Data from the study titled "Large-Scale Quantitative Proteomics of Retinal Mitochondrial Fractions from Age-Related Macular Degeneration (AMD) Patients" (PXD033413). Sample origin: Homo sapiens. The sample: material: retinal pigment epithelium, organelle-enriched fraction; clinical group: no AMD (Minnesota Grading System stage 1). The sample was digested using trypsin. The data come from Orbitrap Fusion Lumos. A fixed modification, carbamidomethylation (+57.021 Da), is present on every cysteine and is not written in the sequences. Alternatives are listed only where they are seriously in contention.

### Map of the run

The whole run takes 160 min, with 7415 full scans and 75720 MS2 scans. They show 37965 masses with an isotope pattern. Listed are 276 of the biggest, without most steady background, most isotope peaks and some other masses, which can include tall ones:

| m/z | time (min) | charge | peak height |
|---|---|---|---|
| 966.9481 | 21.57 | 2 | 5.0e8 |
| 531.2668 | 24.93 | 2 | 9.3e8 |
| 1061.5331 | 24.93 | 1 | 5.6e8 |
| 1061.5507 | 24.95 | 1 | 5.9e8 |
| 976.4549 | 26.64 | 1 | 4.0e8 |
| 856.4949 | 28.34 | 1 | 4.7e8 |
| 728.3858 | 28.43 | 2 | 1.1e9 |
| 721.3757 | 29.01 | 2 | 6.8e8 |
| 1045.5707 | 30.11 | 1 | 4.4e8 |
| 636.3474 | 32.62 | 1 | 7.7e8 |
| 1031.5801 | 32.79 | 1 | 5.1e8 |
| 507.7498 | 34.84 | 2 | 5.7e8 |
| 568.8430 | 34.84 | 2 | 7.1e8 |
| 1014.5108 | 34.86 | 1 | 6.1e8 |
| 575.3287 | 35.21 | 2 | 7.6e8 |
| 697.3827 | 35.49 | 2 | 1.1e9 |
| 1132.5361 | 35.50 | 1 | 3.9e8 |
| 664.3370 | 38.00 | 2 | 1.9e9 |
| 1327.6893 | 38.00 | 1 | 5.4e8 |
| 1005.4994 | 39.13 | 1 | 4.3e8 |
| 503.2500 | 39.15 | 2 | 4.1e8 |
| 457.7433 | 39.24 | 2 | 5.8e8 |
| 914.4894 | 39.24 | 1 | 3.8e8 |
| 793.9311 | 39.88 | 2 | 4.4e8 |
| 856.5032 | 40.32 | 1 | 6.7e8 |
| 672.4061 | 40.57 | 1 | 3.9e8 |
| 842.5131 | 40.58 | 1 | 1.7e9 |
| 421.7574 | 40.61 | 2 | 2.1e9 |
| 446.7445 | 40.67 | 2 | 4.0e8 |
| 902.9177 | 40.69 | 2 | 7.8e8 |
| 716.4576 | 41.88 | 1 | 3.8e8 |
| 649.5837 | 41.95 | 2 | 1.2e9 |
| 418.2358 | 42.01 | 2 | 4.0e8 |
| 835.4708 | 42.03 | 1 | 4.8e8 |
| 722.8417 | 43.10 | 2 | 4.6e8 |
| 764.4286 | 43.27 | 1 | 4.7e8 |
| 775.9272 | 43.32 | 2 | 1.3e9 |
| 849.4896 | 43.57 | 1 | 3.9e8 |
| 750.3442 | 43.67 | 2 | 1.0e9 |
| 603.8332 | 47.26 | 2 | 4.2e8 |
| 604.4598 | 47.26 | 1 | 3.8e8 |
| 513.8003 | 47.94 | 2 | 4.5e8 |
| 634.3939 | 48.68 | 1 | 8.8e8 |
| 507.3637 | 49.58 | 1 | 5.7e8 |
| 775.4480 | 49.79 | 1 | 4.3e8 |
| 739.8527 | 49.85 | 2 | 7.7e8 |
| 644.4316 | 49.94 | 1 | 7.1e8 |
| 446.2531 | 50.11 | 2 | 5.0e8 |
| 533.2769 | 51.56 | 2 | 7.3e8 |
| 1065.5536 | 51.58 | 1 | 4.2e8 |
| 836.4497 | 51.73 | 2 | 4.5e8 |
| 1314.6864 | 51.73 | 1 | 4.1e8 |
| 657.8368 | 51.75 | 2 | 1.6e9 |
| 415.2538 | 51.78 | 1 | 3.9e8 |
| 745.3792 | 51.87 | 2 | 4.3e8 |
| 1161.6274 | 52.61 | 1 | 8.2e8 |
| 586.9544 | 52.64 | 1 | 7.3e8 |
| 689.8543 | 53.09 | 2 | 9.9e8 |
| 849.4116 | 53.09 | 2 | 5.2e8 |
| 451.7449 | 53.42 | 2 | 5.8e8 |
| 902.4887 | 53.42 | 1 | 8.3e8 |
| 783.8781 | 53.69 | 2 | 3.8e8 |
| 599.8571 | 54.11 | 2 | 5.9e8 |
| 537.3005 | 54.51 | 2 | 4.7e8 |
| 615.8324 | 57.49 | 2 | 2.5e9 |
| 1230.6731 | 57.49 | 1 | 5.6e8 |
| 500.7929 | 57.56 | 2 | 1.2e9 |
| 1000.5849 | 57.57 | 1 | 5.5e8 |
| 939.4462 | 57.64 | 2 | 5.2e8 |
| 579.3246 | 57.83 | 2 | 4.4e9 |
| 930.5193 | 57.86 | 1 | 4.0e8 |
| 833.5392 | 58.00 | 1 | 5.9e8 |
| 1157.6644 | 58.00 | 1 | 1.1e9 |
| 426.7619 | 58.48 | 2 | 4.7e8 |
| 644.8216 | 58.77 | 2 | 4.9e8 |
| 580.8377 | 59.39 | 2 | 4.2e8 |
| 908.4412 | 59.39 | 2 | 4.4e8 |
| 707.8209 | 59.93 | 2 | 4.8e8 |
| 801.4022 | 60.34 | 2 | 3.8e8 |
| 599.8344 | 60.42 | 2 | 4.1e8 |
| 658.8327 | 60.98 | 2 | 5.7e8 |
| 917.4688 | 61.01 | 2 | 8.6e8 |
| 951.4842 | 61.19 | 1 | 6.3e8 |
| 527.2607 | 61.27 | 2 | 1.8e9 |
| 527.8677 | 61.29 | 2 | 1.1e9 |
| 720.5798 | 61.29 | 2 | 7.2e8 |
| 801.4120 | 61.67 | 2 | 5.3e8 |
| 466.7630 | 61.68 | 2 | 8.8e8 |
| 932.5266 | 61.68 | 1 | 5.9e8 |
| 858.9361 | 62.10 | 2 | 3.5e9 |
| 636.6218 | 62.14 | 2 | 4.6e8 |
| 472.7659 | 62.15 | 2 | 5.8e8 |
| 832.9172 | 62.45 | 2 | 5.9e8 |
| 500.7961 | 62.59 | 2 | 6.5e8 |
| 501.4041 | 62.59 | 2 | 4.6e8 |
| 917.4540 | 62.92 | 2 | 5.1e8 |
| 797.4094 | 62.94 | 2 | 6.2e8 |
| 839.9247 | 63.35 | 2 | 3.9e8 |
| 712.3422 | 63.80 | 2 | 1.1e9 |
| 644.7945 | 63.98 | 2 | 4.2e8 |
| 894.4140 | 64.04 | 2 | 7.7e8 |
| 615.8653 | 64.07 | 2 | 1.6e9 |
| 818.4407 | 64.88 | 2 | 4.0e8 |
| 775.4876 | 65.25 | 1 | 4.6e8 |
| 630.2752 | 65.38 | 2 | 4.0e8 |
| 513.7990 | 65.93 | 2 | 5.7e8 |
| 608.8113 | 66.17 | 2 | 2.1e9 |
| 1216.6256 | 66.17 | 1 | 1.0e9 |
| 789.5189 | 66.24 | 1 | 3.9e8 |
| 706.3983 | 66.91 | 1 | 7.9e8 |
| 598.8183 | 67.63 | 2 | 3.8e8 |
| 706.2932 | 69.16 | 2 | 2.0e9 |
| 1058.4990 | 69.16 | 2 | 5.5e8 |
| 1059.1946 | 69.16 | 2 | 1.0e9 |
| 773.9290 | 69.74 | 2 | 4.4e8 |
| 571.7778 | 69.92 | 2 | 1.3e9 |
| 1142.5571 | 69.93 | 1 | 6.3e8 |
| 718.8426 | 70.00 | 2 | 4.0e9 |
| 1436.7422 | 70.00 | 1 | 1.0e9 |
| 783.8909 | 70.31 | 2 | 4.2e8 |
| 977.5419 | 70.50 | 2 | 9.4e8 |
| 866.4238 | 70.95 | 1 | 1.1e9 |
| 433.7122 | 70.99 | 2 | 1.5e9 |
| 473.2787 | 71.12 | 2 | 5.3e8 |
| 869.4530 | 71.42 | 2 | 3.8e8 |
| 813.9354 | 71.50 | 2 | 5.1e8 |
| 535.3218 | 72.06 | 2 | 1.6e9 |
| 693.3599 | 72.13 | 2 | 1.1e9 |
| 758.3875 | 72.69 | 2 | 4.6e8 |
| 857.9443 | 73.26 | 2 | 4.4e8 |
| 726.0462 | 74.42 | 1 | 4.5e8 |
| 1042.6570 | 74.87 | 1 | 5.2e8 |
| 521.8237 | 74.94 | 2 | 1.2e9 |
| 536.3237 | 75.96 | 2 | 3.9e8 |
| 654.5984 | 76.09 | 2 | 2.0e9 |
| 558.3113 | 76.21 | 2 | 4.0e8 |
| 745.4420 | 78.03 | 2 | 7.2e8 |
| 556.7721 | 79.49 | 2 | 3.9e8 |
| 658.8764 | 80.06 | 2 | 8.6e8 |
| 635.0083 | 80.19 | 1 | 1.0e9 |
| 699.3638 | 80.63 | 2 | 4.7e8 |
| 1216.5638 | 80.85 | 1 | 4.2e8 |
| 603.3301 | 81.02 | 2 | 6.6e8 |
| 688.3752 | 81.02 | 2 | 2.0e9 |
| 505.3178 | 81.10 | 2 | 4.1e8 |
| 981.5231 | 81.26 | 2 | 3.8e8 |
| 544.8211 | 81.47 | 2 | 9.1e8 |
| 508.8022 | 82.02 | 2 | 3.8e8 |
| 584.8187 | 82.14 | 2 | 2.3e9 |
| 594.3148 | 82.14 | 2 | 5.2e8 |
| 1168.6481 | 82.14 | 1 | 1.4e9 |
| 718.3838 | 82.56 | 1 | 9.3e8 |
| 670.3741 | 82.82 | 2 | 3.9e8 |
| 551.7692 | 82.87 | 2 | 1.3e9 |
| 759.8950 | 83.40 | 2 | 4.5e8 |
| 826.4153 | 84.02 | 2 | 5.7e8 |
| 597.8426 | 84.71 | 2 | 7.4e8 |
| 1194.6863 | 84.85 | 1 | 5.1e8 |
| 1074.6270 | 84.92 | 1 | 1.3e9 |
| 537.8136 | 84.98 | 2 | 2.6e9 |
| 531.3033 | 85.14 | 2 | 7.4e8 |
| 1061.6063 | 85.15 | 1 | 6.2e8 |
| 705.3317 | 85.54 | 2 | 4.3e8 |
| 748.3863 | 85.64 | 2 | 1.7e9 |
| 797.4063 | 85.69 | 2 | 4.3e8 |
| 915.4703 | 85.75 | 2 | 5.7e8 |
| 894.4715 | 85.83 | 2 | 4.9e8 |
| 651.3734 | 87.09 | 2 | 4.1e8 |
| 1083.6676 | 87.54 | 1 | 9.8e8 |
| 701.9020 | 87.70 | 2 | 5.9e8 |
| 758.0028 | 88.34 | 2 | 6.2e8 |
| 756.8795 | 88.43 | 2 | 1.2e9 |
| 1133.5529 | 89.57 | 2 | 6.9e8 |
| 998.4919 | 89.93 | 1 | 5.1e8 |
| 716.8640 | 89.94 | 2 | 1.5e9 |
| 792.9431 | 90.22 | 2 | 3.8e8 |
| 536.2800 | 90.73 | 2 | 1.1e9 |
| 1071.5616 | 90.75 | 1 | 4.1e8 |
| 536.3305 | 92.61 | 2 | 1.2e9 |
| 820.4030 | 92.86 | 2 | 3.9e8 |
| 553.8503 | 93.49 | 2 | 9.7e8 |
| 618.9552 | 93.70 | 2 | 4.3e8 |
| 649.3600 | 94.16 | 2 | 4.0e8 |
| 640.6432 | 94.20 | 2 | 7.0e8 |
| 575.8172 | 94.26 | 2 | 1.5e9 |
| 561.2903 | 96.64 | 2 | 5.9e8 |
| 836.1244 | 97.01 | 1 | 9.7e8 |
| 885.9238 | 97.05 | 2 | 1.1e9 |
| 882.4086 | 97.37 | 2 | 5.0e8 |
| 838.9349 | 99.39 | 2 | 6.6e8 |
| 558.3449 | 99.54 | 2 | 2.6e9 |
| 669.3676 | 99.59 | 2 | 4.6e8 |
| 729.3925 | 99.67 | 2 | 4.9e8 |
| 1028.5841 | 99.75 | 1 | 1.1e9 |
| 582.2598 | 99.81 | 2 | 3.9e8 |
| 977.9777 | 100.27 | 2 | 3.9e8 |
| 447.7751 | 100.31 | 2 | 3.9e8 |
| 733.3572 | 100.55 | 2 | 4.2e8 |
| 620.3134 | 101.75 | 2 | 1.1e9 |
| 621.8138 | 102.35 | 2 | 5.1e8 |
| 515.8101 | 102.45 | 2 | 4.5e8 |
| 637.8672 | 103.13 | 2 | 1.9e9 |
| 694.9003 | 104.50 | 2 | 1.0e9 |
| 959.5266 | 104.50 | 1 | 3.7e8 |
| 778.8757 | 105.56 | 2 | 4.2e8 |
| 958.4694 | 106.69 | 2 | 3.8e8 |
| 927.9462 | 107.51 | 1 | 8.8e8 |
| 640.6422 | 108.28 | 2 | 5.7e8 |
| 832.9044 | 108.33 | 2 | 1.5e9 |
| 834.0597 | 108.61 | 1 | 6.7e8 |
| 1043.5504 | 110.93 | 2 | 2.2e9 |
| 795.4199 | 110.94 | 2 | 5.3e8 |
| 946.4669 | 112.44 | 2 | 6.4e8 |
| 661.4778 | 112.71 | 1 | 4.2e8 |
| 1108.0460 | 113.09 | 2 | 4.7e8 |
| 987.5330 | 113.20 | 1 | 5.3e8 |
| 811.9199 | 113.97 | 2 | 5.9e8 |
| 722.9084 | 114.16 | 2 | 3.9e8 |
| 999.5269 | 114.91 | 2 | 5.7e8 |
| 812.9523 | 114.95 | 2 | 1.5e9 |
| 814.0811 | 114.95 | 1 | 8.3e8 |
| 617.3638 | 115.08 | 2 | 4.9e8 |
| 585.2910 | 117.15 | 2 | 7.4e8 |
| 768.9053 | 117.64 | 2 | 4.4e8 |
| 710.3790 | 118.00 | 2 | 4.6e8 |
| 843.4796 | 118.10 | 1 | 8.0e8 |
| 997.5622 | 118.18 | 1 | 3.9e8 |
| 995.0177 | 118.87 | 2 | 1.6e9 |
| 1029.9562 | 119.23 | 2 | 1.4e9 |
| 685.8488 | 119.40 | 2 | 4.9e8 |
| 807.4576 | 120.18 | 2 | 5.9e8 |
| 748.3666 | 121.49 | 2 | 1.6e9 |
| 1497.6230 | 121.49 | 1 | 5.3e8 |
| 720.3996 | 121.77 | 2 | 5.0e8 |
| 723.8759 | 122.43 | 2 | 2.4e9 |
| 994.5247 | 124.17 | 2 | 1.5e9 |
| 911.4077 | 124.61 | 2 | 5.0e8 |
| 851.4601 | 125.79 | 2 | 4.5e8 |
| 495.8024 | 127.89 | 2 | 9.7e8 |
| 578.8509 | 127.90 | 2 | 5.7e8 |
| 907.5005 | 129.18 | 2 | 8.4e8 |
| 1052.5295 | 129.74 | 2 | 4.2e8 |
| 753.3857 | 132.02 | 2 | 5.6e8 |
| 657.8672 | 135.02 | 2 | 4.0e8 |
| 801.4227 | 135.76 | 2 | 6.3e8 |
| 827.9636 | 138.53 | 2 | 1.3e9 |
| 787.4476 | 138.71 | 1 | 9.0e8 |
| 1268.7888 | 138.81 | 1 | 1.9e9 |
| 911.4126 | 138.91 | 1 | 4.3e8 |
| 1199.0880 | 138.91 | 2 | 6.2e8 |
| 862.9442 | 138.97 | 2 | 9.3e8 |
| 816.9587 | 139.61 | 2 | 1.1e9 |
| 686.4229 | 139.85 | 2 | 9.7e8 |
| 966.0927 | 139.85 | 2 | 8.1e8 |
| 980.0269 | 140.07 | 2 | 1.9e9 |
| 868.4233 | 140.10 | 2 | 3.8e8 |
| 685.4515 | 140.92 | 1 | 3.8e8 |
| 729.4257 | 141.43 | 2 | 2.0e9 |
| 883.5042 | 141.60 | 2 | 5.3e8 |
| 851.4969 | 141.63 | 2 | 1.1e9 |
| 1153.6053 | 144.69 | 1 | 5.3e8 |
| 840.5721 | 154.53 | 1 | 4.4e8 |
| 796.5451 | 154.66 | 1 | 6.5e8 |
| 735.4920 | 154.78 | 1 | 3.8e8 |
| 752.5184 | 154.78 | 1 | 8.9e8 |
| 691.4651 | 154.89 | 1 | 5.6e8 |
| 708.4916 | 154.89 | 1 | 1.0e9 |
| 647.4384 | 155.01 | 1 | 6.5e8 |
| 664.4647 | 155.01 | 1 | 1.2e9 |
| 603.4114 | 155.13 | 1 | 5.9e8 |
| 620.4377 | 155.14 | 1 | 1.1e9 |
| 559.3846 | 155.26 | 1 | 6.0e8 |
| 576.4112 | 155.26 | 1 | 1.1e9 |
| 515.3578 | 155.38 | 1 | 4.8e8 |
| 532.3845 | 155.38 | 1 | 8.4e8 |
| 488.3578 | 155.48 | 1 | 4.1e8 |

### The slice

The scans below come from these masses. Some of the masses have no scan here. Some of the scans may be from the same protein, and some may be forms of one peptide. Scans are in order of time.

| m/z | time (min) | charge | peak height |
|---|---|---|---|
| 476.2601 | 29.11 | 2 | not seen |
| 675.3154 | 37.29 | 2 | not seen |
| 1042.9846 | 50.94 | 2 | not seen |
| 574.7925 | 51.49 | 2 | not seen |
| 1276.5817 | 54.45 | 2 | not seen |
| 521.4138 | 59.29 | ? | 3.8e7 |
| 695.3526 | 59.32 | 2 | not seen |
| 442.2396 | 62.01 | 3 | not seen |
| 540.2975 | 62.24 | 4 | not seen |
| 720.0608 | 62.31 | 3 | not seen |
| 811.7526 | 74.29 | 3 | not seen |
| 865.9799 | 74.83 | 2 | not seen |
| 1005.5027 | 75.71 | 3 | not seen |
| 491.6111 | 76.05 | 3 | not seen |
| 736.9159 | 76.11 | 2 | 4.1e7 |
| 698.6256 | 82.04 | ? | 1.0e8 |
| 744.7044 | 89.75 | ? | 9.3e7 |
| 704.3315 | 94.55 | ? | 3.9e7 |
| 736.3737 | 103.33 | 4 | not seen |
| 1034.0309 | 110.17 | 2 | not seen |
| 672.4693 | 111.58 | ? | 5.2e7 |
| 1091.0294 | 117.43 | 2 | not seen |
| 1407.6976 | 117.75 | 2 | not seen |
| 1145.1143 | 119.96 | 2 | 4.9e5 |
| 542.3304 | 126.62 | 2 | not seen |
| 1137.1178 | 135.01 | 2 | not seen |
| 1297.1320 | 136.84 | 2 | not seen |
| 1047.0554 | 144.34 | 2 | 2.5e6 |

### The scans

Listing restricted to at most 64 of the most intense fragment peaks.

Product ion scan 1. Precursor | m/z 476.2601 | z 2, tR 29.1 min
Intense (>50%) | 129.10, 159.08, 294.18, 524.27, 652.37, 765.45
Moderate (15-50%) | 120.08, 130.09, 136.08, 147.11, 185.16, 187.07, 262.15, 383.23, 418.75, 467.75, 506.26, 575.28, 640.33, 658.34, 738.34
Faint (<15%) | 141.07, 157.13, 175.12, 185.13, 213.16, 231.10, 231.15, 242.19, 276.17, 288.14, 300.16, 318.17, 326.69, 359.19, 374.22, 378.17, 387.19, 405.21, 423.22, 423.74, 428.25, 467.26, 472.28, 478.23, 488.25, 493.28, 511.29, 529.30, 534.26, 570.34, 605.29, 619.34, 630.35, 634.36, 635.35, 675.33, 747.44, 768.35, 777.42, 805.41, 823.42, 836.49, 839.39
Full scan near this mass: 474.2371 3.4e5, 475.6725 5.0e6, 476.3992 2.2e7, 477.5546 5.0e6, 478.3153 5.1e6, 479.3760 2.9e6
Annotation:
129.10	y(1)-H2O
652.37	y(5)
294.18	y(2)
524.27	y(4)
159.08	a(2)
765.45	y(6)
147.11	y(1)
187.07	b(2)
383.23	y(6)++
130.09	y(1)-NH3
658.34	b(6)
418.75	y(7)++
120.08	F immonium
467.75	prec-NH3++
506.26	y(4)-H2O
640.33	b(6)-H2O
242.19	LK internal
467.26	prec-H2O++
157.13	AL-CO internal
634.36	y(5)-H2O
276.17	y(2)-H2O
231.10	TE internal
423.22	y(3)
300.16	b(3)
405.21	y(3)-H2O
378.17	TEF internal
529.30	b(5)
359.19	KTE internal
805.41	b(7)
747.44	y(6)-H2O
326.69	y(5)++
511.29	b(5)-H2O
185.13	AL internal
472.28	LKTE internal
428.25	b(4)
374.22	y(6)-H2O++
630.35	a(6)
777.42	a(7)
836.49	y(7)
318.17	y(5)-NH3++
Possible sequences:
* DALKTEFK - secure
From: ATP synthase subunit epsilon-like protein, mitochondrial (ATP5F1EP2, Q5VTU8) (or a close relative)

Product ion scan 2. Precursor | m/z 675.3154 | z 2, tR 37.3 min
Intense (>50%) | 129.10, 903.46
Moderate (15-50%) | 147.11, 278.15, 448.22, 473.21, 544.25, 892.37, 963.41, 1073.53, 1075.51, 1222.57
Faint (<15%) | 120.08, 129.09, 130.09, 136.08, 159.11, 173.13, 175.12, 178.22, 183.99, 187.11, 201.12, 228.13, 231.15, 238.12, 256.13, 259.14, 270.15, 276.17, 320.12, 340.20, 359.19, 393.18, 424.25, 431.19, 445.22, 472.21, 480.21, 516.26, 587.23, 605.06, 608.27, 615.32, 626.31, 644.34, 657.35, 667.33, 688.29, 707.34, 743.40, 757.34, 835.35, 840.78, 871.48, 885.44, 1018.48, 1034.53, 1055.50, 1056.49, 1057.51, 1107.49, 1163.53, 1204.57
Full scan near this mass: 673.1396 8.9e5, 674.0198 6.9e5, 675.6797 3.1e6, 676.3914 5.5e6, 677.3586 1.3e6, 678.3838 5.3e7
Annotation:
892.37	y(7)
963.41	y(8)
256.13	b(3)-H2O
688.29	y(5)
644.34	b(7)-H2O
159.11	a(2)
835.35	y(6)
1163.53	y(10)
120.08	F immonium
175.12	y(1)
187.11	b(2)
472.21	y(3)
587.23	y(4)
Possible sequences:
* VSSLAGFTDCHR - secure
From: Transient receptor potential cation channel subfamily M member 7 (TRPM7, Q96QT4)
Likely co-fragmented peptide: KFGDPVVQSDMK, charge 2, m/z 675.84; its peaks: y(1) 147.11, b(2) 276.17, y(2) 278.15, y(3) 393.18, b(4) 448.22, y(4) 480.21, y(5) 608.27, y(6) 707.34, y(8) 903.46, y(9) 1018.48, b(10) 1073.53, y(10) 1075.51, b(11) 1204.57, y(11) 1222.57

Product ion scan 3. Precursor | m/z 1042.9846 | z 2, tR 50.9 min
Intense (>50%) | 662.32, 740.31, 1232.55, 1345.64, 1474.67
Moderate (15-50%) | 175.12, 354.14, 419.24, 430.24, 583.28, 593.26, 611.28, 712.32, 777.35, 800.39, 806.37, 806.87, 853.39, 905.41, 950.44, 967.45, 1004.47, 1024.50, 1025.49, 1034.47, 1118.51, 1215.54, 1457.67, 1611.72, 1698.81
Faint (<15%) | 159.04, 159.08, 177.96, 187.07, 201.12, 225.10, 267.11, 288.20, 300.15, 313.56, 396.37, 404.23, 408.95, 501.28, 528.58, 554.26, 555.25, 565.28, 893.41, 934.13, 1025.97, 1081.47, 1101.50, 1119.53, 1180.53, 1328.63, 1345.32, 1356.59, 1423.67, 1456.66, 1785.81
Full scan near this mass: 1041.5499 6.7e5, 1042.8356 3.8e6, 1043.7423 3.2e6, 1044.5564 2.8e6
Annotation:
1232.55	y(10)
1345.64	y(11)
1474.67	y(12)
662.32	y(5)
740.31	b(7)
905.41	y(7)
1118.51	y(9)
1034.47	prec-NH3++
806.87	y(13)++ iso1
1004.47	y(8)
175.12	y(1)
583.28	a(6)
611.28	b(6)
806.37	y(13)++
1611.72	y(13)
593.26	b(6)-H2O
419.24	y(3)
712.32	b(13)++
777.35	y(6)
853.39	b(8)
1457.67	y(12)-NH3
1215.54	y(10)-NH3
1698.81	y(14)
967.45	b(9)
354.14	SHE internal
1785.81	y(15)
300.15	b(3)
1101.50	y(9)-NH3
1328.63	y(11)-NH3
1081.47	b(10)
267.11	HE internal
893.41	y(15)++
187.07	b(2)
288.20	y(2)
1456.66	y(12)-H2O
225.10	SH internal
1180.53	b(11)
1423.67	b(13)
201.12	IS internal
159.08	a(2)
Possible sequences:
* GEISSHELNNVQDNEMLR - secure
From: Sodium/hydrogen exchanger 6 (SLC9A6, Q92581)

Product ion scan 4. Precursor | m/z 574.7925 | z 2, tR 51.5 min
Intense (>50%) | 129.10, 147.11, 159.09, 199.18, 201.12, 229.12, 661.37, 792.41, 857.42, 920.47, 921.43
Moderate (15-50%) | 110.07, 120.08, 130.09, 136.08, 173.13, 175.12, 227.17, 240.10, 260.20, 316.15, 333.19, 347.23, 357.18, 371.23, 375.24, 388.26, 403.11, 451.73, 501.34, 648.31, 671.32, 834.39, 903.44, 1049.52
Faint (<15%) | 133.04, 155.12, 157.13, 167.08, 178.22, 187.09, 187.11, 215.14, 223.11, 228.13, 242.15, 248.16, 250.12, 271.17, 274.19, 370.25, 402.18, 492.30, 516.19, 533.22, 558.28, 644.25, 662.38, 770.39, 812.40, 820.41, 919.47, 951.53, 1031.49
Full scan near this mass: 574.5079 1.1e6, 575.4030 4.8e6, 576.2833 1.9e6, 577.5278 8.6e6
Annotation:
147.11	y(1)
201.12	a(2)
129.10	y(1)-H2O
792.41	y(6)
920.47	y(7)
229.12	b(2)
661.37	y(5)
130.09	y(1)-NH3
903.44	y(7)-NH3
501.34	y(4)
260.20	y(2)
388.26	y(3)
1049.52	y(8)
357.18	b(3)
371.23	y(3)-NH3
402.18	CIQ internal
533.22	QMCI internal
370.25	y(3)-H2O
1031.49	y(8)-H2O
133.04	C(cam) immonium
Possible sequences:
* VEQMCIQIK - secure
From: Transient receptor potential cation channel subfamily M member 7 (TRPM7, Q96QT4)

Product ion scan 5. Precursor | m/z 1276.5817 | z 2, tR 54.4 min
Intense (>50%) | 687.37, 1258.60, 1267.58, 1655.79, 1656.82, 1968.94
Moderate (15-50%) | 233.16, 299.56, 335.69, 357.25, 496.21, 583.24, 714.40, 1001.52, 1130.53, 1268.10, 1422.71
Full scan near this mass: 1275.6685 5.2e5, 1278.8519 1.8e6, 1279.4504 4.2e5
Annotation:
1267.58	prec-NH3++
1655.79	y(15)
1968.94	y(18)
583.24	b(5)
496.21	b(4)
Possible sequences:
* HTEQSPTDAYGVINFQGGSHSYR at M+1 - uncertain
From: Transient receptor potential cation channel subfamily M member 7 (TRPM7, Q96QT4), if the peptide is right

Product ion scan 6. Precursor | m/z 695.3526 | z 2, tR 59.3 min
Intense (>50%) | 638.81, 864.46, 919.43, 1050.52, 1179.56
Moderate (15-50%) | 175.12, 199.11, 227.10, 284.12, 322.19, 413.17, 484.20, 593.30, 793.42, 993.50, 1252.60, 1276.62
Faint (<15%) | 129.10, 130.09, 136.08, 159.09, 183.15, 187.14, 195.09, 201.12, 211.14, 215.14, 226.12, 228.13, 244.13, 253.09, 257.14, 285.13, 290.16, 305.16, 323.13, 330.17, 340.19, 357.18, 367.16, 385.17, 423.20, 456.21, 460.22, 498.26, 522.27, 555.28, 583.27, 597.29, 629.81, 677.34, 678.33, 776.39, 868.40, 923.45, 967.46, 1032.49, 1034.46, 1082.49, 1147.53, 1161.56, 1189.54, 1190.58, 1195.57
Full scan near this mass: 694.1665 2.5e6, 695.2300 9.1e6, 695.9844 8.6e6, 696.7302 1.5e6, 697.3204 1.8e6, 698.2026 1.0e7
Annotation:
1050.52	y(10)
1179.56	y(11)
864.46	y(8)
638.81	y(12)++
793.42	y(7)
227.10	PE internal
199.11	PE-CO internal
322.19	y(2)
175.12	y(1)
1276.62	y(12)
413.17	PEGE internal
484.20	PEGEA internal
593.30	y(5)
993.50	y(9)
284.12	PEG internal
183.15	a(2)
583.27	PEGEAV internal
211.14	b(2)
1161.56	y(11)-H2O
522.27	y(4)
226.12	TAA-H2O internal
244.13	TAA internal
776.39	y(7)-NH3
357.18	GEAV internal
629.81	y(12)-H2O++
305.16	y(2)-NH3
340.19	b(3)
201.12	VT internal
597.29	b(6)
Possible sequences:
* IPEGEAVTAAEFR - secure
From: Bone morphogenetic protein 7 (BMP7, P18075)

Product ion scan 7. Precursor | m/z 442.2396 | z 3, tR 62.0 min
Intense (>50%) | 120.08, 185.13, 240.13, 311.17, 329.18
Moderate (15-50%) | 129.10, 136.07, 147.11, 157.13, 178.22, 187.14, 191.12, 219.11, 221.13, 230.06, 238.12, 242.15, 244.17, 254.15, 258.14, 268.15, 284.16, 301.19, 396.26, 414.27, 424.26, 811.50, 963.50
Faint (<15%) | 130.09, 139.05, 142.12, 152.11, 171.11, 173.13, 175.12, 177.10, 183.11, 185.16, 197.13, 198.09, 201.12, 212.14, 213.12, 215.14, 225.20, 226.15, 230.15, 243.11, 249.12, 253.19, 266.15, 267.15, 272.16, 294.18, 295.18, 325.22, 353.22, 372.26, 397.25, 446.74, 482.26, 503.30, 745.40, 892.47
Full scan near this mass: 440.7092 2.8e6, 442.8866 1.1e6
Annotation:
120.08	F immonium
147.11	y(1)
244.17	y(2)
129.10	y(1)-H2O
187.14	a(2)
963.50	y(8)
215.14	b(2)
130.09	y(1)-NH3
892.47	y(7)
745.40	y(6)
226.15	y(2)-H2O
372.26	y(3)
503.30	y(4)
197.13	b(2)-H2O
446.74	y(7)++
482.26	y(8)++
Possible sequences:
* LTFAFNQMKPK - secure
From: Transient receptor potential cation channel subfamily M member 7 (TRPM7, Q96QT4)

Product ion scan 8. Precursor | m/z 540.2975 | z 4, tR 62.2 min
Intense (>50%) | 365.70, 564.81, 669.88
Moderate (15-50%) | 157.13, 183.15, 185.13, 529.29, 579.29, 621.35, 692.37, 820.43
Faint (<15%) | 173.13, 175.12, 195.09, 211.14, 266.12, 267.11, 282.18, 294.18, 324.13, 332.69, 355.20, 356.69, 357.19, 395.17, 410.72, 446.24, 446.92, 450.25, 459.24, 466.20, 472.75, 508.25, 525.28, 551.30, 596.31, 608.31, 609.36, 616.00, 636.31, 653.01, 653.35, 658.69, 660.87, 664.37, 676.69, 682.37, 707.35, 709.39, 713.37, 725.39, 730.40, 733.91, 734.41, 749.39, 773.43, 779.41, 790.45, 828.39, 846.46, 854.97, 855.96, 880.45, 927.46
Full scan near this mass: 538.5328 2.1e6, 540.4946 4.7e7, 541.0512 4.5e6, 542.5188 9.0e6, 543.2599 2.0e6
Annotation:
669.88	y(12)++
564.81	y(10)++
365.70	y(6)++
820.43	b(8)
621.35	y(11)++
529.29	y(9)++
157.13	a(2)
692.37	b(7)
579.29	b(6)
185.13	b(2)
183.15	PL-CO internal
472.75	y(8)++
508.25	HELQ internal
682.37	y(19)+++
854.97	y(15)++
730.40	y(6)
790.45	y(14)++
446.92	y(12)+++
446.24	y(4)
282.18	PLA internal
410.72	b(8)++
266.12	AGH internal
211.14	PL internal
725.39	y(13)-NH3++
395.17	AGHE internal
927.46	y(8)-NH3
175.12	y(1)
828.39	y(7)-NH3
609.36	PLAIVD internal
658.69	y(18)+++
734.41	y(13)++ iso1
357.19	y(6)-NH3++
846.46	y(15)-NH3++
459.24	b(9)++
195.09	GH internal
660.87	y(12)-H2O++
551.30	a(6)
616.00	y(16)+++
733.91	y(13)++
713.37	y(6)-NH3
356.69	y(6)-H2O++
267.11	HE internal
450.25	b(5)
324.13	GHE internal
Possible sequences:
* LAAGHELQPLAIVDQRPSSR - secure
From: Gap junction alpha-1 protein (GJA1, P17302)

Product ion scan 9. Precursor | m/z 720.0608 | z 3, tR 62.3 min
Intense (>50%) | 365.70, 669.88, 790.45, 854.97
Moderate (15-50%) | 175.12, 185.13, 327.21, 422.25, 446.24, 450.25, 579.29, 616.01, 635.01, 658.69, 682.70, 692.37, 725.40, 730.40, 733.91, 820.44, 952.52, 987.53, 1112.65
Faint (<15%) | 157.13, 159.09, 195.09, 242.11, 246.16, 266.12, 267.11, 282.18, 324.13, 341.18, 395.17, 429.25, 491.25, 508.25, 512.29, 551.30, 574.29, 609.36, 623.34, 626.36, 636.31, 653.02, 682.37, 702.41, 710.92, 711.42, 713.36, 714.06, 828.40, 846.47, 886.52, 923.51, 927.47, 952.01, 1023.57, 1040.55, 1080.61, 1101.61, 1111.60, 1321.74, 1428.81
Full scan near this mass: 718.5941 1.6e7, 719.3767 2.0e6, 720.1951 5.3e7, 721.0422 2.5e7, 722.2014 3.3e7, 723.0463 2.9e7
The same neutral mass as scan 8, in a different charge state and at about the same time. The peaks in common include scan 8's y(6), y(6)++, y(12)++, y(13)++, y(14)++, y(15)++, y(18)+++ and y(19)+++.
Annotation:
365.70	y(6)++
790.45	y(14)++
669.88	y(12)++
854.97	y(15)++
730.40	y(6)
733.91	y(13)++
579.29	b(6)
175.12	y(1)
952.52	y(17)++ iso1
422.25	a(5)
682.70	y(19)+++ iso1
820.44	b(8)
725.40	y(13)-NH3++
987.53	y(18)++
450.25	b(5)
446.24	y(4)
658.69	y(18)+++
185.13	b(2)
635.01	y(17)+++
692.37	b(7)
682.37	y(19)+++
609.36	PLAIVD internal
157.13	a(2)
952.01	y(17)++
551.30	a(6)
923.51	y(16)++
395.17	AGHE internal
828.40	y(7)-NH3
508.25	HELQ internal
714.06	prec-H2O+++
927.47	y(8)-NH3
266.12	AGH internal
846.47	y(15)-NH3++
1111.60	y(10)-NH3
195.09	GH internal
324.13	GHE internal
1321.74	y(12)-NH3
1428.81	b(14)
282.18	PLA internal
267.11	HE internal
1040.55	y(9)-NH3
1101.61	b(11)
Possible sequences:
* LAAGHELQPLAIVDQRPSSR - secure
From: Gap junction alpha-1 protein (GJA1, P17302)

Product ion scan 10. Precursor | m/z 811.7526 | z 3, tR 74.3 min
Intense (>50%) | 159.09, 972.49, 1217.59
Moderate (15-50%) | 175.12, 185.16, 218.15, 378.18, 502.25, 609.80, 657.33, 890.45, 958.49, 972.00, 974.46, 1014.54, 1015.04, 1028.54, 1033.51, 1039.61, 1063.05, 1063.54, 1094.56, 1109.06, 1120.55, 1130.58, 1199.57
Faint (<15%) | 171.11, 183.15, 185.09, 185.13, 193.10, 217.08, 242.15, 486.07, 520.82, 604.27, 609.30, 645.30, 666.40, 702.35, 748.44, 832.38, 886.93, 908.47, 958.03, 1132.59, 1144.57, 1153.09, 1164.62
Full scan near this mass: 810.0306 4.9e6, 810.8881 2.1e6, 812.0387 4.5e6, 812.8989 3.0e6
Annotation:
159.09	W immonium
972.49	b(16)++ iso1
972.00	b(16)++
1028.54	b(17)++
502.25	b(4)-H2O
378.18	y(3)
218.15	y(2)
1132.59	b(10)
171.11	b(2)
Possible sequences:
* VAYWRQAGLSYIRYSQICAK - probable
From: ATP synthase subunit epsilon-like protein, mitochondrial (ATP5F1EP2, Q5VTU8) (or a close relative)

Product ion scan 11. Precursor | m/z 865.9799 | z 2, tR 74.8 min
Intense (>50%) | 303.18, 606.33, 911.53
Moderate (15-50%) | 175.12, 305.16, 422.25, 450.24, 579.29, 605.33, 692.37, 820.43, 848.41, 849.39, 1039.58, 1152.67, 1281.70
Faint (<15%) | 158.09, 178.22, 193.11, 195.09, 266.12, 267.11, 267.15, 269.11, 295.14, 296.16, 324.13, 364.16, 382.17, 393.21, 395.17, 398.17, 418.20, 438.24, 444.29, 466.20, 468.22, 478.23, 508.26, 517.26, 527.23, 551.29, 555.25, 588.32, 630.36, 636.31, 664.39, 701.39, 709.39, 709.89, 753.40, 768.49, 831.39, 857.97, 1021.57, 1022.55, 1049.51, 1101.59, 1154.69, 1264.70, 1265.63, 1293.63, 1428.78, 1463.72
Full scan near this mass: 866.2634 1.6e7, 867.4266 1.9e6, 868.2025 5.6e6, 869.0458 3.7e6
Against scan 9, this peptide measures about 427.22 Da lighter. The peaks in common include scan 9's b(5), b(6), b(7), b(8), b(11), b(14) and y(1). Shifted by that mass, divided by the ion's charge: scan 9's y(6) to 303.18 (y(2) here), y(16)++ to 709.89 (y(12)++ here).
Annotation:
911.53	y(8)
303.18	y(2)
1152.67	y(10)
579.29	b(6)
1281.70	y(11)
175.12	y(1)
1039.58	y(9)
820.43	b(8)
450.24	b(5)
422.25	a(5)
692.37	b(7)
701.39	y(6)
1022.55	y(9)-NH3
324.13	GHE internal
551.29	a(6)
158.09	y(1)-NH3
395.17	AGHE internal
266.12	AGH internal
195.09	GH internal
630.36	y(5)
1428.78	b(14)
267.11	HE internal
709.89	y(12)++
418.20	y(3)
1101.59	b(11)
1021.57	y(9)-H2O
1264.70	y(11)-NH3
Possible sequences:
* LAAGHELQPLAIVDQR - secure
From: Gap junction alpha-1 protein (GJA1, P17302)

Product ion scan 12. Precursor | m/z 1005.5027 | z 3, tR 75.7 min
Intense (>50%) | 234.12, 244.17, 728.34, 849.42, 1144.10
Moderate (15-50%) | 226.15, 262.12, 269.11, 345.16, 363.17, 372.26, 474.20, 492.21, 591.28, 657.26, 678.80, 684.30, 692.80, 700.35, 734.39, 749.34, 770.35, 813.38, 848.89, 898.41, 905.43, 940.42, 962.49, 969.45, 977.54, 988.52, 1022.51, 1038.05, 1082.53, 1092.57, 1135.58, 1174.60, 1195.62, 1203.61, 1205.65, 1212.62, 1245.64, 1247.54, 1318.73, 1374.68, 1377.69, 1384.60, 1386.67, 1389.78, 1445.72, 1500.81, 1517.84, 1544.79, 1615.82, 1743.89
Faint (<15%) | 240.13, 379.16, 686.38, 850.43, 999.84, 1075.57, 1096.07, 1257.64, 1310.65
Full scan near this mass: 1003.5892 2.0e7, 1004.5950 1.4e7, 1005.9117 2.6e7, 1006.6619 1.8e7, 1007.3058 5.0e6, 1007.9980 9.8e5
Annotation:
244.17	y(2)
1144.10	y(20)++
728.34	b(6)
234.12	a(2)
492.21	b(4)
262.12	b(2)
848.89	b(15)++
1205.65	y(10)
474.20	b(4)-H2O
1092.57	y(9)
1212.62	y(21)++
977.54	y(8)
1517.84	y(13)
1389.78	y(12)
226.15	y(2)-H2O
591.28	b(5)
345.16	b(3)-H2O
372.26	y(3)
1318.73	y(11)
813.38	b(14)++
1247.54	b(11)
692.80	b(12)++
700.35	a(6)
657.26	PDYGSH internal
363.17	b(3)
1384.60	b(12)
749.34	b(13)++
1500.81	y(13)-NH3
1135.58	y(20)-NH3++
1203.61	y(21)-H2O++
940.42	b(8)
1038.05	y(18)++
905.43	b(16)++
686.38	y(6)
999.84	prec-NH3+++
Possible sequences:
* NFTEVHPDYGSHIQALLDKYNAEKPK - secure
From: Catalase (CAT, P04040)
Likely co-fragmented peptide: HMQAVAEAWAQLQGSSAAR, charge 2, m/z 1006.49; its peaks: b(2) 269.11, y(10) 988.52, y(11) 1174.60, y(12) 1245.64, y(13) 1374.68, y(14) 1445.72, y(15) 1544.79, y(16) 1615.82, y(17) 1743.89

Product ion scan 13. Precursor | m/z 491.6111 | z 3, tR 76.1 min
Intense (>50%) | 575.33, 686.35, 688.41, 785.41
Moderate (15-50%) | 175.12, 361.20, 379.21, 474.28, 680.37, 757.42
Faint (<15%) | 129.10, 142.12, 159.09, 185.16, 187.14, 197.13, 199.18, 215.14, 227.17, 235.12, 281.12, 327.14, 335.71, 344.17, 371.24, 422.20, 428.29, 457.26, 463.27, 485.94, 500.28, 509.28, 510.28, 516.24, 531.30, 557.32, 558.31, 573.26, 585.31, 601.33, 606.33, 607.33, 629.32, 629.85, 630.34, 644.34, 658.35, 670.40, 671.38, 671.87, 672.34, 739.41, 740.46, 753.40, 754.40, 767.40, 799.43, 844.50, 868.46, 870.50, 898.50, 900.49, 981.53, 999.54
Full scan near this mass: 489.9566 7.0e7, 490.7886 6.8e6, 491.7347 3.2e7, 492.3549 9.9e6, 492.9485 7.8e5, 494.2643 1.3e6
Annotation:
575.33	y(4)
785.41	b(7)
686.35	b(6)
688.41	y(5)
757.42	a(7)
474.28	y(3)
361.20	y(2)
680.37	y(11)++
175.12	y(1)
187.14	a(2)
898.50	b(8)
344.17	y(2)-NH3
670.40	y(5)-H2O
215.14	b(2)
629.32	b(5)
870.50	a(8)
159.09	W immonium
658.35	a(6)
500.28	b(4)
197.13	b(2)-H2O
981.53	b(9)-H2O
999.54	b(9)
629.85	y(10)++
601.33	a(5)
335.71	y(5)-H2O++
844.50	y(7)
516.24	TREE internal
485.94	prec-NH3+++
457.26	y(3)-NH3
371.24	b(3)
767.40	b(7)-H2O
557.32	y(4)-H2O
Possible sequences:
* ITREEGVLTLWR - secure
From: Mitochondrial 2-oxoglutarate/malate carrier protein (SLC25A11, Q02978)

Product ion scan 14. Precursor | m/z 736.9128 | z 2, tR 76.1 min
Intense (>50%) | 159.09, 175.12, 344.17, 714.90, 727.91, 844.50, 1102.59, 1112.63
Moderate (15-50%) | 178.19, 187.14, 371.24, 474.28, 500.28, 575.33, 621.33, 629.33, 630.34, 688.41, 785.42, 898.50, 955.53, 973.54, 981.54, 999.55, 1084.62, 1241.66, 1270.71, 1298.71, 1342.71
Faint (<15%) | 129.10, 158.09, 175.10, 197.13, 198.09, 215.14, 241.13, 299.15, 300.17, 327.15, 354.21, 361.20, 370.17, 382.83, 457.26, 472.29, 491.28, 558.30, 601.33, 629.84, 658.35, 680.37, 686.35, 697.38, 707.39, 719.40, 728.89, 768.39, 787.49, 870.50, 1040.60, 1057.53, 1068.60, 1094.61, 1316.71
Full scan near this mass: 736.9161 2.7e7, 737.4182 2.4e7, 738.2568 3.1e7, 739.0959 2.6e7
The same neutral mass as scan 13, in a different charge state and at about the same time. The peaks in common include that scan's y(1), y(2), y(3), y(4), y(5), y(7), y(10)++ and y(11)++.
Annotation:
175.12	y(1)
1102.59	y(9)
844.50	y(7)
1112.63	b(10)
727.91	prec-H2O++
344.17	y(2)-NH3
159.09	W immonium
973.54	y(8)
1270.71	a(11)
1298.71	b(11)
999.55	b(9)
629.33	b(5)
898.50	b(8)
1342.71	y(11)-NH3
688.41	y(5)
785.42	b(7)
1241.66	y(10)-NH3
981.54	b(9)-H2O
955.53	y(8)-H2O
371.24	b(3)
575.33	y(4)
187.14	a(2)
474.28	y(3)
630.34	y(10)++ iso1
621.33	y(10)-NH3++
500.28	b(4)
215.14	b(2)
361.20	y(2)
629.84	y(10)++
601.33	a(5)
870.50	a(8)
787.49	y(6)
354.21	b(3)-NH3
158.09	y(1)-NH3
457.26	y(3)-NH3
680.37	y(11)++
686.35	b(6)
472.29	a(4)
768.39	b(7)-NH3
658.35	a(6)
491.28	b(9)-H2O++
558.30	y(4)-NH3
197.13	b(2)-H2O
300.17	LW internal
1094.61	b(10)-H2O
Possible sequences:
* ITREEGVLTLWR - secure
From: Mitochondrial 2-oxoglutarate/malate carrier protein (SLC25A11, Q02978)

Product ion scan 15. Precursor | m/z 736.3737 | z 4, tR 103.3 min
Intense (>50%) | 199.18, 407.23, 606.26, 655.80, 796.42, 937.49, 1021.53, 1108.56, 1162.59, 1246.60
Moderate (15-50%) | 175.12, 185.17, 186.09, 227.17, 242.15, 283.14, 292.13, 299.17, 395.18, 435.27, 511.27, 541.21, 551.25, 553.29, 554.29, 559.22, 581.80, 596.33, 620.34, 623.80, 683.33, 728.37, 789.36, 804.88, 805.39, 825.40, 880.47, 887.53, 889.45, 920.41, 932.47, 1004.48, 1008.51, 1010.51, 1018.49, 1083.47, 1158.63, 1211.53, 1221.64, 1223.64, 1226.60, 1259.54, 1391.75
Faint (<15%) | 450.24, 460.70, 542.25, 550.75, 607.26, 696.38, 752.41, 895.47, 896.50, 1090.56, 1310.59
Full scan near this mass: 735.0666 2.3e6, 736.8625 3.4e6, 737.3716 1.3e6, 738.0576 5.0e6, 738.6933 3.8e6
Annotation:
1021.53	y(9)
606.26	b(10)++
1108.56	y(10)
655.80	b(11)++
1221.64	y(11)
920.41	b(8)
825.40	y(7)
299.17	IQG internal
1211.53	b(10)
1083.47	b(9)
789.36	b(7)
805.39	b(14)++ iso1
511.27	y(9)++
596.33	y(5)
804.88	b(14)++
1391.75	y(13)
395.18	b(7)++
460.70	b(8)++
1090.56	y(10)-H2O
696.38	y(13)++
1310.59	b(11)
Possible sequences:
* DHLHQTGMYQVIQGIISPVNDTYGKK - probable
From: Nicotinamide/nicotinic acid mononucleotide adenylyltransferase 3 (NMNAT3, Q96T66)

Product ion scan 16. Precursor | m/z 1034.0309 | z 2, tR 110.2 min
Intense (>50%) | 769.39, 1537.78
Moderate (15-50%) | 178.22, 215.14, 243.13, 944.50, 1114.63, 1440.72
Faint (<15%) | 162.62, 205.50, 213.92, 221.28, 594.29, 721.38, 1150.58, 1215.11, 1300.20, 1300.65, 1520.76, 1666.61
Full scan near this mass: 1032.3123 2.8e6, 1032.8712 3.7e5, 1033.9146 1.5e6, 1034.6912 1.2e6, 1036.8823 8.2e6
Annotation:
769.39	y(14)++
1537.78	y(14)
1440.72	y(13)
944.50	y(8)
243.13	b(2)
215.14	a(2)
1520.76	y(14)-NH3
Possible sequences:
* EILSSPPNDAVGELEQQLK - probable
From: Protein Hook homolog 1 (HOOK1, Q9UJC3)

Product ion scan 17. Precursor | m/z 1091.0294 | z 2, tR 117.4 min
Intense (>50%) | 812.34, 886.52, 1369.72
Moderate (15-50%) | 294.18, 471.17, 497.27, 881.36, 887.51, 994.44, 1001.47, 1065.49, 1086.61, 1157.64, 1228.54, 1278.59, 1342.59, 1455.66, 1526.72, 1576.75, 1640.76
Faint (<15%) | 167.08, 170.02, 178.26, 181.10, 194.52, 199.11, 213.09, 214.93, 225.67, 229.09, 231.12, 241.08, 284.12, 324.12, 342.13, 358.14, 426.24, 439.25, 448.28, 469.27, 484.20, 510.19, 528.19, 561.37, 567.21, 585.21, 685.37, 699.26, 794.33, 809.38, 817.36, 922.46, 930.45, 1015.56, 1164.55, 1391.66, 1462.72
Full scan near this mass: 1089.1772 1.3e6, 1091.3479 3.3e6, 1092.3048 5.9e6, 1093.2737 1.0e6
Annotation:
1369.72	y(13)
812.34	b(8)
886.52	y(8)
471.17	b(4)
1086.61	y(10)
1157.64	y(11)
448.28	y(4)
484.20	PDAAE internal
699.26	b(7)
342.13	b(3)
1015.56	y(9)
685.37	y(13)++
528.19	b(5)
324.12	b(3)-H2O
585.21	b(6)
561.37	y(5)
794.33	b(8)-H2O
358.14	EGGN internal
213.09	b(2)
229.09	GGN internal
510.19	b(5)-H2O
439.25	PDII internal
284.12	PDA internal
567.21	b(6)-H2O
Possible sequences:
* (pyro)-QTEEGGNLPDAAEPDIISTIK - secure
From: Transient receptor potential cation channel subfamily M member 7 (TRPM7, Q96QT4)
Likely co-fragmented peptide: MVPTINAINYALGNEM(ox)VCR, charge 2, m/z 1091.52; its peaks: b(2) 231.12, y(7) 881.36, y(8) 994.44, y(9) 1065.49, y(10) 1228.54, y(11) 1342.59, y(12) 1455.66, y(14) 1640.76

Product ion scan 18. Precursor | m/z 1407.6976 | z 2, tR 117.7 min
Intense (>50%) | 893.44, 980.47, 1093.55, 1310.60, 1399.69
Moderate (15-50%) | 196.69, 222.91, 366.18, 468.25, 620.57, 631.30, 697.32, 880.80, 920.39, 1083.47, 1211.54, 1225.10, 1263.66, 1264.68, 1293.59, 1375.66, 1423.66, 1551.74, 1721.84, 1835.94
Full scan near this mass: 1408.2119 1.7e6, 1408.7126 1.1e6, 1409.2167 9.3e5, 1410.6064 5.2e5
Relative to scan 15, the neutral mass is about 128.09 Da lighter. Shared peaks include that scan's b(9), b(10) and b(11). Moved by the same mass: scan 15's y(5) to 468.25 (y(4) here), y(7) to 697.32 (y(6) here), y(9) to 893.44 (y(8) here), y(10) to 980.47 (y(9) here), y(11) to 1093.55 (y(10) here).
Annotation:
893.44	y(8)
980.47	y(9)
1093.55	y(10)
1310.60	b(11)
631.30	b(5)
366.18	b(3)
1211.54	b(10)
1083.47	b(9)
697.32	y(6)
1263.66	y(12)
1721.84	b(15)
1551.74	b(13)
1225.10	y(22)++
468.25	y(4)
Possible sequences:
* DHLHQTGMYQVIQGIISPVNDTYGK - secure
From: Nicotinamide/nicotinic acid mononucleotide adenylyltransferase 3 (NMNAT3, Q96T66)

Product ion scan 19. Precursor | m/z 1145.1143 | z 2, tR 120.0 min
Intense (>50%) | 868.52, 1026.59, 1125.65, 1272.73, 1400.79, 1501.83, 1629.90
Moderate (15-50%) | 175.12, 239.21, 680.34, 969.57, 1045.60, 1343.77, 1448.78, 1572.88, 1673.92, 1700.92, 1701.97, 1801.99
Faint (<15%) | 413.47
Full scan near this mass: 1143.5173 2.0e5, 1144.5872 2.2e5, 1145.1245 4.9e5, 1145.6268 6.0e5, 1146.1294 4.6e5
Annotation:
1026.59	y(10)
1400.79	y(14)
1629.90	y(17)
1272.73	y(12)
1501.83	y(15)
868.52	y(8)
1125.65	y(11)
1700.92	y(18)
175.12	y(1)
1572.88	y(16)
1801.99	y(19)
1343.77	y(13)
969.57	y(9)
Possible sequences:
* AVIGM(ox)TAGATGAFVGTPAEVALIR - secure
From: Mitochondrial 2-oxoglutarate/malate carrier protein (SLC25A11, Q02978)

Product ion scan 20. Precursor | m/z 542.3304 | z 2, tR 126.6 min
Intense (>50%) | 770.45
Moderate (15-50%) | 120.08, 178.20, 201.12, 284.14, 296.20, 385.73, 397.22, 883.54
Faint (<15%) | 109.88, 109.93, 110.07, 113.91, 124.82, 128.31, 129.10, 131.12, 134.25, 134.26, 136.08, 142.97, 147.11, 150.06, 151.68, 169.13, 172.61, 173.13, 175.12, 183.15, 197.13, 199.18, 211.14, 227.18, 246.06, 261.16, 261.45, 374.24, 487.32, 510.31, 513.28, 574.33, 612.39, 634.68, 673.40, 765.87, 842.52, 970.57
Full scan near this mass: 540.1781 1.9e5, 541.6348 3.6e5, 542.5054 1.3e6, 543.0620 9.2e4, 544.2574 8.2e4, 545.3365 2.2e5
Annotation:
770.45	y(6)
201.12	b(2)
385.73	y(6)++
296.20	b(3)-H2O
397.22	LPW internal
284.14	PW internal
883.54	y(7)
487.32	y(4)
173.13	a(2)
970.57	y(8)
673.40	y(5)
227.18	LL internal
374.24	y(3)
129.10	y(1)-H2O
199.18	LL-CO internal
183.15	LP-CO internal
211.14	LP internal
261.16	y(2)
147.11	y(1)
Possible sequences:
* LSLPWLLNK - secure
From: Plexin-A1 (PLXNA1, Q9UIW2)

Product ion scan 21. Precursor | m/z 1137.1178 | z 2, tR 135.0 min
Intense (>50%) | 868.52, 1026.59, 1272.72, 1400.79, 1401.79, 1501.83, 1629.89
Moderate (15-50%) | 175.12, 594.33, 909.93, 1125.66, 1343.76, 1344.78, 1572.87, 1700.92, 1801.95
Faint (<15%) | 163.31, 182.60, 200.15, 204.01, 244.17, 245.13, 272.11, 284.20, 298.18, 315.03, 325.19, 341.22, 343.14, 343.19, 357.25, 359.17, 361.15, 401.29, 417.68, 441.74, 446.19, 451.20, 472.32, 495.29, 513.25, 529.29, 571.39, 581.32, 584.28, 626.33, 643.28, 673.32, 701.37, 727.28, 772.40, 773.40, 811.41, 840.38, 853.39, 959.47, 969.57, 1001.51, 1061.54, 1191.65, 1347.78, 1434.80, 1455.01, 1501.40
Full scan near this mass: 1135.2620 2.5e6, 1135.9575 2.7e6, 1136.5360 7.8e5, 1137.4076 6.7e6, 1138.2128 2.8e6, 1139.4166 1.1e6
Compared with scan 19, the neutral mass is about 15.99 Da lighter. Shared peaks include scan 19's y(12), y(13), y(14), y(15), y(16), y(17), y(18) and y(19).
Annotation:
1026.59	y(10)
1501.83	y(15)
1629.89	y(17)
1401.79	y(14) iso1
1400.79	y(14)
868.52	y(8)
1272.72	y(12)
1125.66	y(11)
1700.92	y(18)
1572.87	y(16)
1343.76	y(13)
175.12	y(1)
1801.95	y(19)
571.39	y(5)
472.32	y(4)
969.57	y(9)
772.40	b(9)
341.22	b(4)
626.33	b(7)-H2O
401.29	y(3)
1001.51	b(12)
361.15	GMTA internal
701.37	b(8)
284.20	b(3)
Possible sequences:
* AVIGMTAGATGAFVGTPAEVALIR - secure
From: Mitochondrial 2-oxoglutarate/malate carrier protein (SLC25A11, Q02978)

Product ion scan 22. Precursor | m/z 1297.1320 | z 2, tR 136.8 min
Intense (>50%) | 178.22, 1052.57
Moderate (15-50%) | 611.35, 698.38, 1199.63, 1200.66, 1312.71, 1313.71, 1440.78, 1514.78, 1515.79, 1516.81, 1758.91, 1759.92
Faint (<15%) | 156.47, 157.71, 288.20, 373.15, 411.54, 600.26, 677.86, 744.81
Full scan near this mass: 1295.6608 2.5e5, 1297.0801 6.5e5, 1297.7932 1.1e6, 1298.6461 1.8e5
Annotation:
1052.57	y(10)
1199.63	y(11)
611.35	y(5)
698.38	y(6)
1440.78	y(14)
1313.71	y(12) iso1
1759.92	y(18) iso1
1312.71	y(12)
1758.91	y(18)
373.15	b(3)-H2O
288.20	y(2)
Possible sequences:
* EFNFPEAGSSSGALFPSAVSPPELR - probable
From: Transient receptor potential cation channel subfamily M member 7 (TRPM7, Q96QT4)

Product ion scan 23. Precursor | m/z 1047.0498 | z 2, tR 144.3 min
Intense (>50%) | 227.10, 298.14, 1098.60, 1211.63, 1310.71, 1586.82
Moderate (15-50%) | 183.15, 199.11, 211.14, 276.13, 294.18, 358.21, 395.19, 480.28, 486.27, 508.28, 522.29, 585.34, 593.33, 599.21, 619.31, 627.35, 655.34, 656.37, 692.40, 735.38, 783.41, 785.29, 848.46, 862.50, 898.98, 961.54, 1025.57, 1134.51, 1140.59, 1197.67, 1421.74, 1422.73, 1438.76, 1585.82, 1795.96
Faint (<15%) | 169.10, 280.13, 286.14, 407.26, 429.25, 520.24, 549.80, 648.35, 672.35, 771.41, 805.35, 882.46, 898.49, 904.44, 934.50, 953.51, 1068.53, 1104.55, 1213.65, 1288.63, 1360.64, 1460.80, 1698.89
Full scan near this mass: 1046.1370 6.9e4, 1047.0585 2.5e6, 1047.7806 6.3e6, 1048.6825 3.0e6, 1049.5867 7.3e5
Annotation:
298.14	b(3)
1211.63	y(11)
227.10	b(2)
1310.71	y(12)
1586.82	y(14) iso1
1585.82	y(14)
1025.57	y(9)
486.27	PIFQ internal
593.33	y(5)
183.15	PI-CO internal
1140.59	y(10)
1438.76	y(13)
1795.96	y(16)
585.34	PIFQV internal
692.40	y(6)
862.50	y(8)
211.14	PI internal
294.18	y(2)
508.28	b(5)
655.34	b(6)
395.19	b(4)
522.29	y(4)
199.11	a(2)
480.28	a(5)
276.13	FQ internal
627.35	a(6)
783.41	b(7)
1421.74	y(13)-NH3
358.21	PIF internal
898.49	y(16)++
407.26	y(3)
1288.63	b(12)
953.51	b(9)
286.14	VAD internal
1068.53	b(10)
429.25	APIF internal
169.10	AP internal
280.13	b(3)-H2O
Possible sequences:
* PEAPIFQVADYGIVADLFK - secure
From: Electron transfer flavoprotein subunit alpha, mitochondrial (ETFA, P13804)

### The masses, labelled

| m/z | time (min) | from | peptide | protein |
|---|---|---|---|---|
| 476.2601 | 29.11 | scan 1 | DALKTEFK | ATP5F1EP2 (or a close relative) |
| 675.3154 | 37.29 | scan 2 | VSSLAGFTDCHR | TRPM7 |
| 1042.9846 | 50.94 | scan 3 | GEISSHELNNVQDNEMLR | SLC9A6 |
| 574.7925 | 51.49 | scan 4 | VEQMCIQIK | TRPM7 |
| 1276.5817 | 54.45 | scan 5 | HTEQSPTDAYGVINFQGGSHSYR at M+1 (uncertain) | TRPM7, if the peptide is right |
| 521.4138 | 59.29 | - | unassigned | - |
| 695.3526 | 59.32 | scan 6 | IPEGEAVTAAEFR | BMP7 |
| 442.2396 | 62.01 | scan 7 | LTFAFNQMKPK | TRPM7 |
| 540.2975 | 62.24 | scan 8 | LAAGHELQPLAIVDQRPSSR | GJA1 |
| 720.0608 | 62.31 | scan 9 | LAAGHELQPLAIVDQRPSSR | GJA1 |
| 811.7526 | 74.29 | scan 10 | VAYWRQAGLSYIRYSQICAK | ATP5F1EP2 (or a close relative) |
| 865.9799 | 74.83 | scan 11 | LAAGHELQPLAIVDQR | GJA1 |
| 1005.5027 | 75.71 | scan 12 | NFTEVHPDYGSHIQALLDKYNAEKPK | CAT |
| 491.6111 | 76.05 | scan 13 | ITREEGVLTLWR | SLC25A11 |
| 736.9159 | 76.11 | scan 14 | ITREEGVLTLWR | SLC25A11 |
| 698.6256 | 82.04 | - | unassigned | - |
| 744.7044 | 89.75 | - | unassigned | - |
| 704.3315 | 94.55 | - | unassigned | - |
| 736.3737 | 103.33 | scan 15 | DHLHQTGMYQVIQGIISPVNDTYGKK | NMNAT3 |
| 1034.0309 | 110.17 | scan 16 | EILSSPPNDAVGELEQQLK | HOOK1 |
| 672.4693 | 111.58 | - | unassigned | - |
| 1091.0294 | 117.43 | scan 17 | (pyro)-QTEEGGNLPDAAEPDIISTIK | TRPM7 |
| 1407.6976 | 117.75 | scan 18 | DHLHQTGMYQVIQGIISPVNDTYGK | NMNAT3 |
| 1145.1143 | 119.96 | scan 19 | AVIGM(ox)TAGATGAFVGTPAEVALIR | SLC25A11 |
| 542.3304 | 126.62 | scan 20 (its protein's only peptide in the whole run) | LSLPWLLNK | PLXNA1 (rests on one peptide) |
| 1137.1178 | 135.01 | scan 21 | AVIGMTAGATGAFVGTPAEVALIR | SLC25A11 |
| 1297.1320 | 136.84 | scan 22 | EFNFPEAGSSSGALFPSAVSPPELR | TRPM7 |
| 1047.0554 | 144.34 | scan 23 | PEAPIFQVADYGIVADLFK | ETFA |

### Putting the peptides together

- Scans 1 and 10: 2 peptides of ATP synthase subunit epsilon-like protein, mitochondrial (ATP5F1EP2, Q5VTU8). These scans cover residues 2-21 and 25-32 of its 51 residues. Each could also come from a close relative.
- Scans 2, 4, 7, 17 and 22: 5 peptides of Transient receptor potential cation channel subfamily M member 7 (TRPM7, Q96QT4). These scans cover residues 331-351, 1204-1212, 1342-1366, 1475-1486 and 1684-1694 of its 1865 residues. Scan 5 may belong here too.
- Scans 8, 9 and 11: 2 peptides of Gap junction alpha-1 protein (GJA1, P17302). These scans cover residues 347-366 of its 382 residues.
- Scans 13, 14, 19 and 21: 2 peptides of Mitochondrial 2-oxoglutarate/malate carrier protein (SLC25A11, Q02978). These scans cover residues 123-146 and 171-182 of its 314 residues.
- Scans 15 and 18: 2 peptides of Nicotinamide/nicotinic acid mononucleotide adenylyltransferase 3 (NMNAT3, Q96T66). These scans cover residues 31-56 of its 252 residues.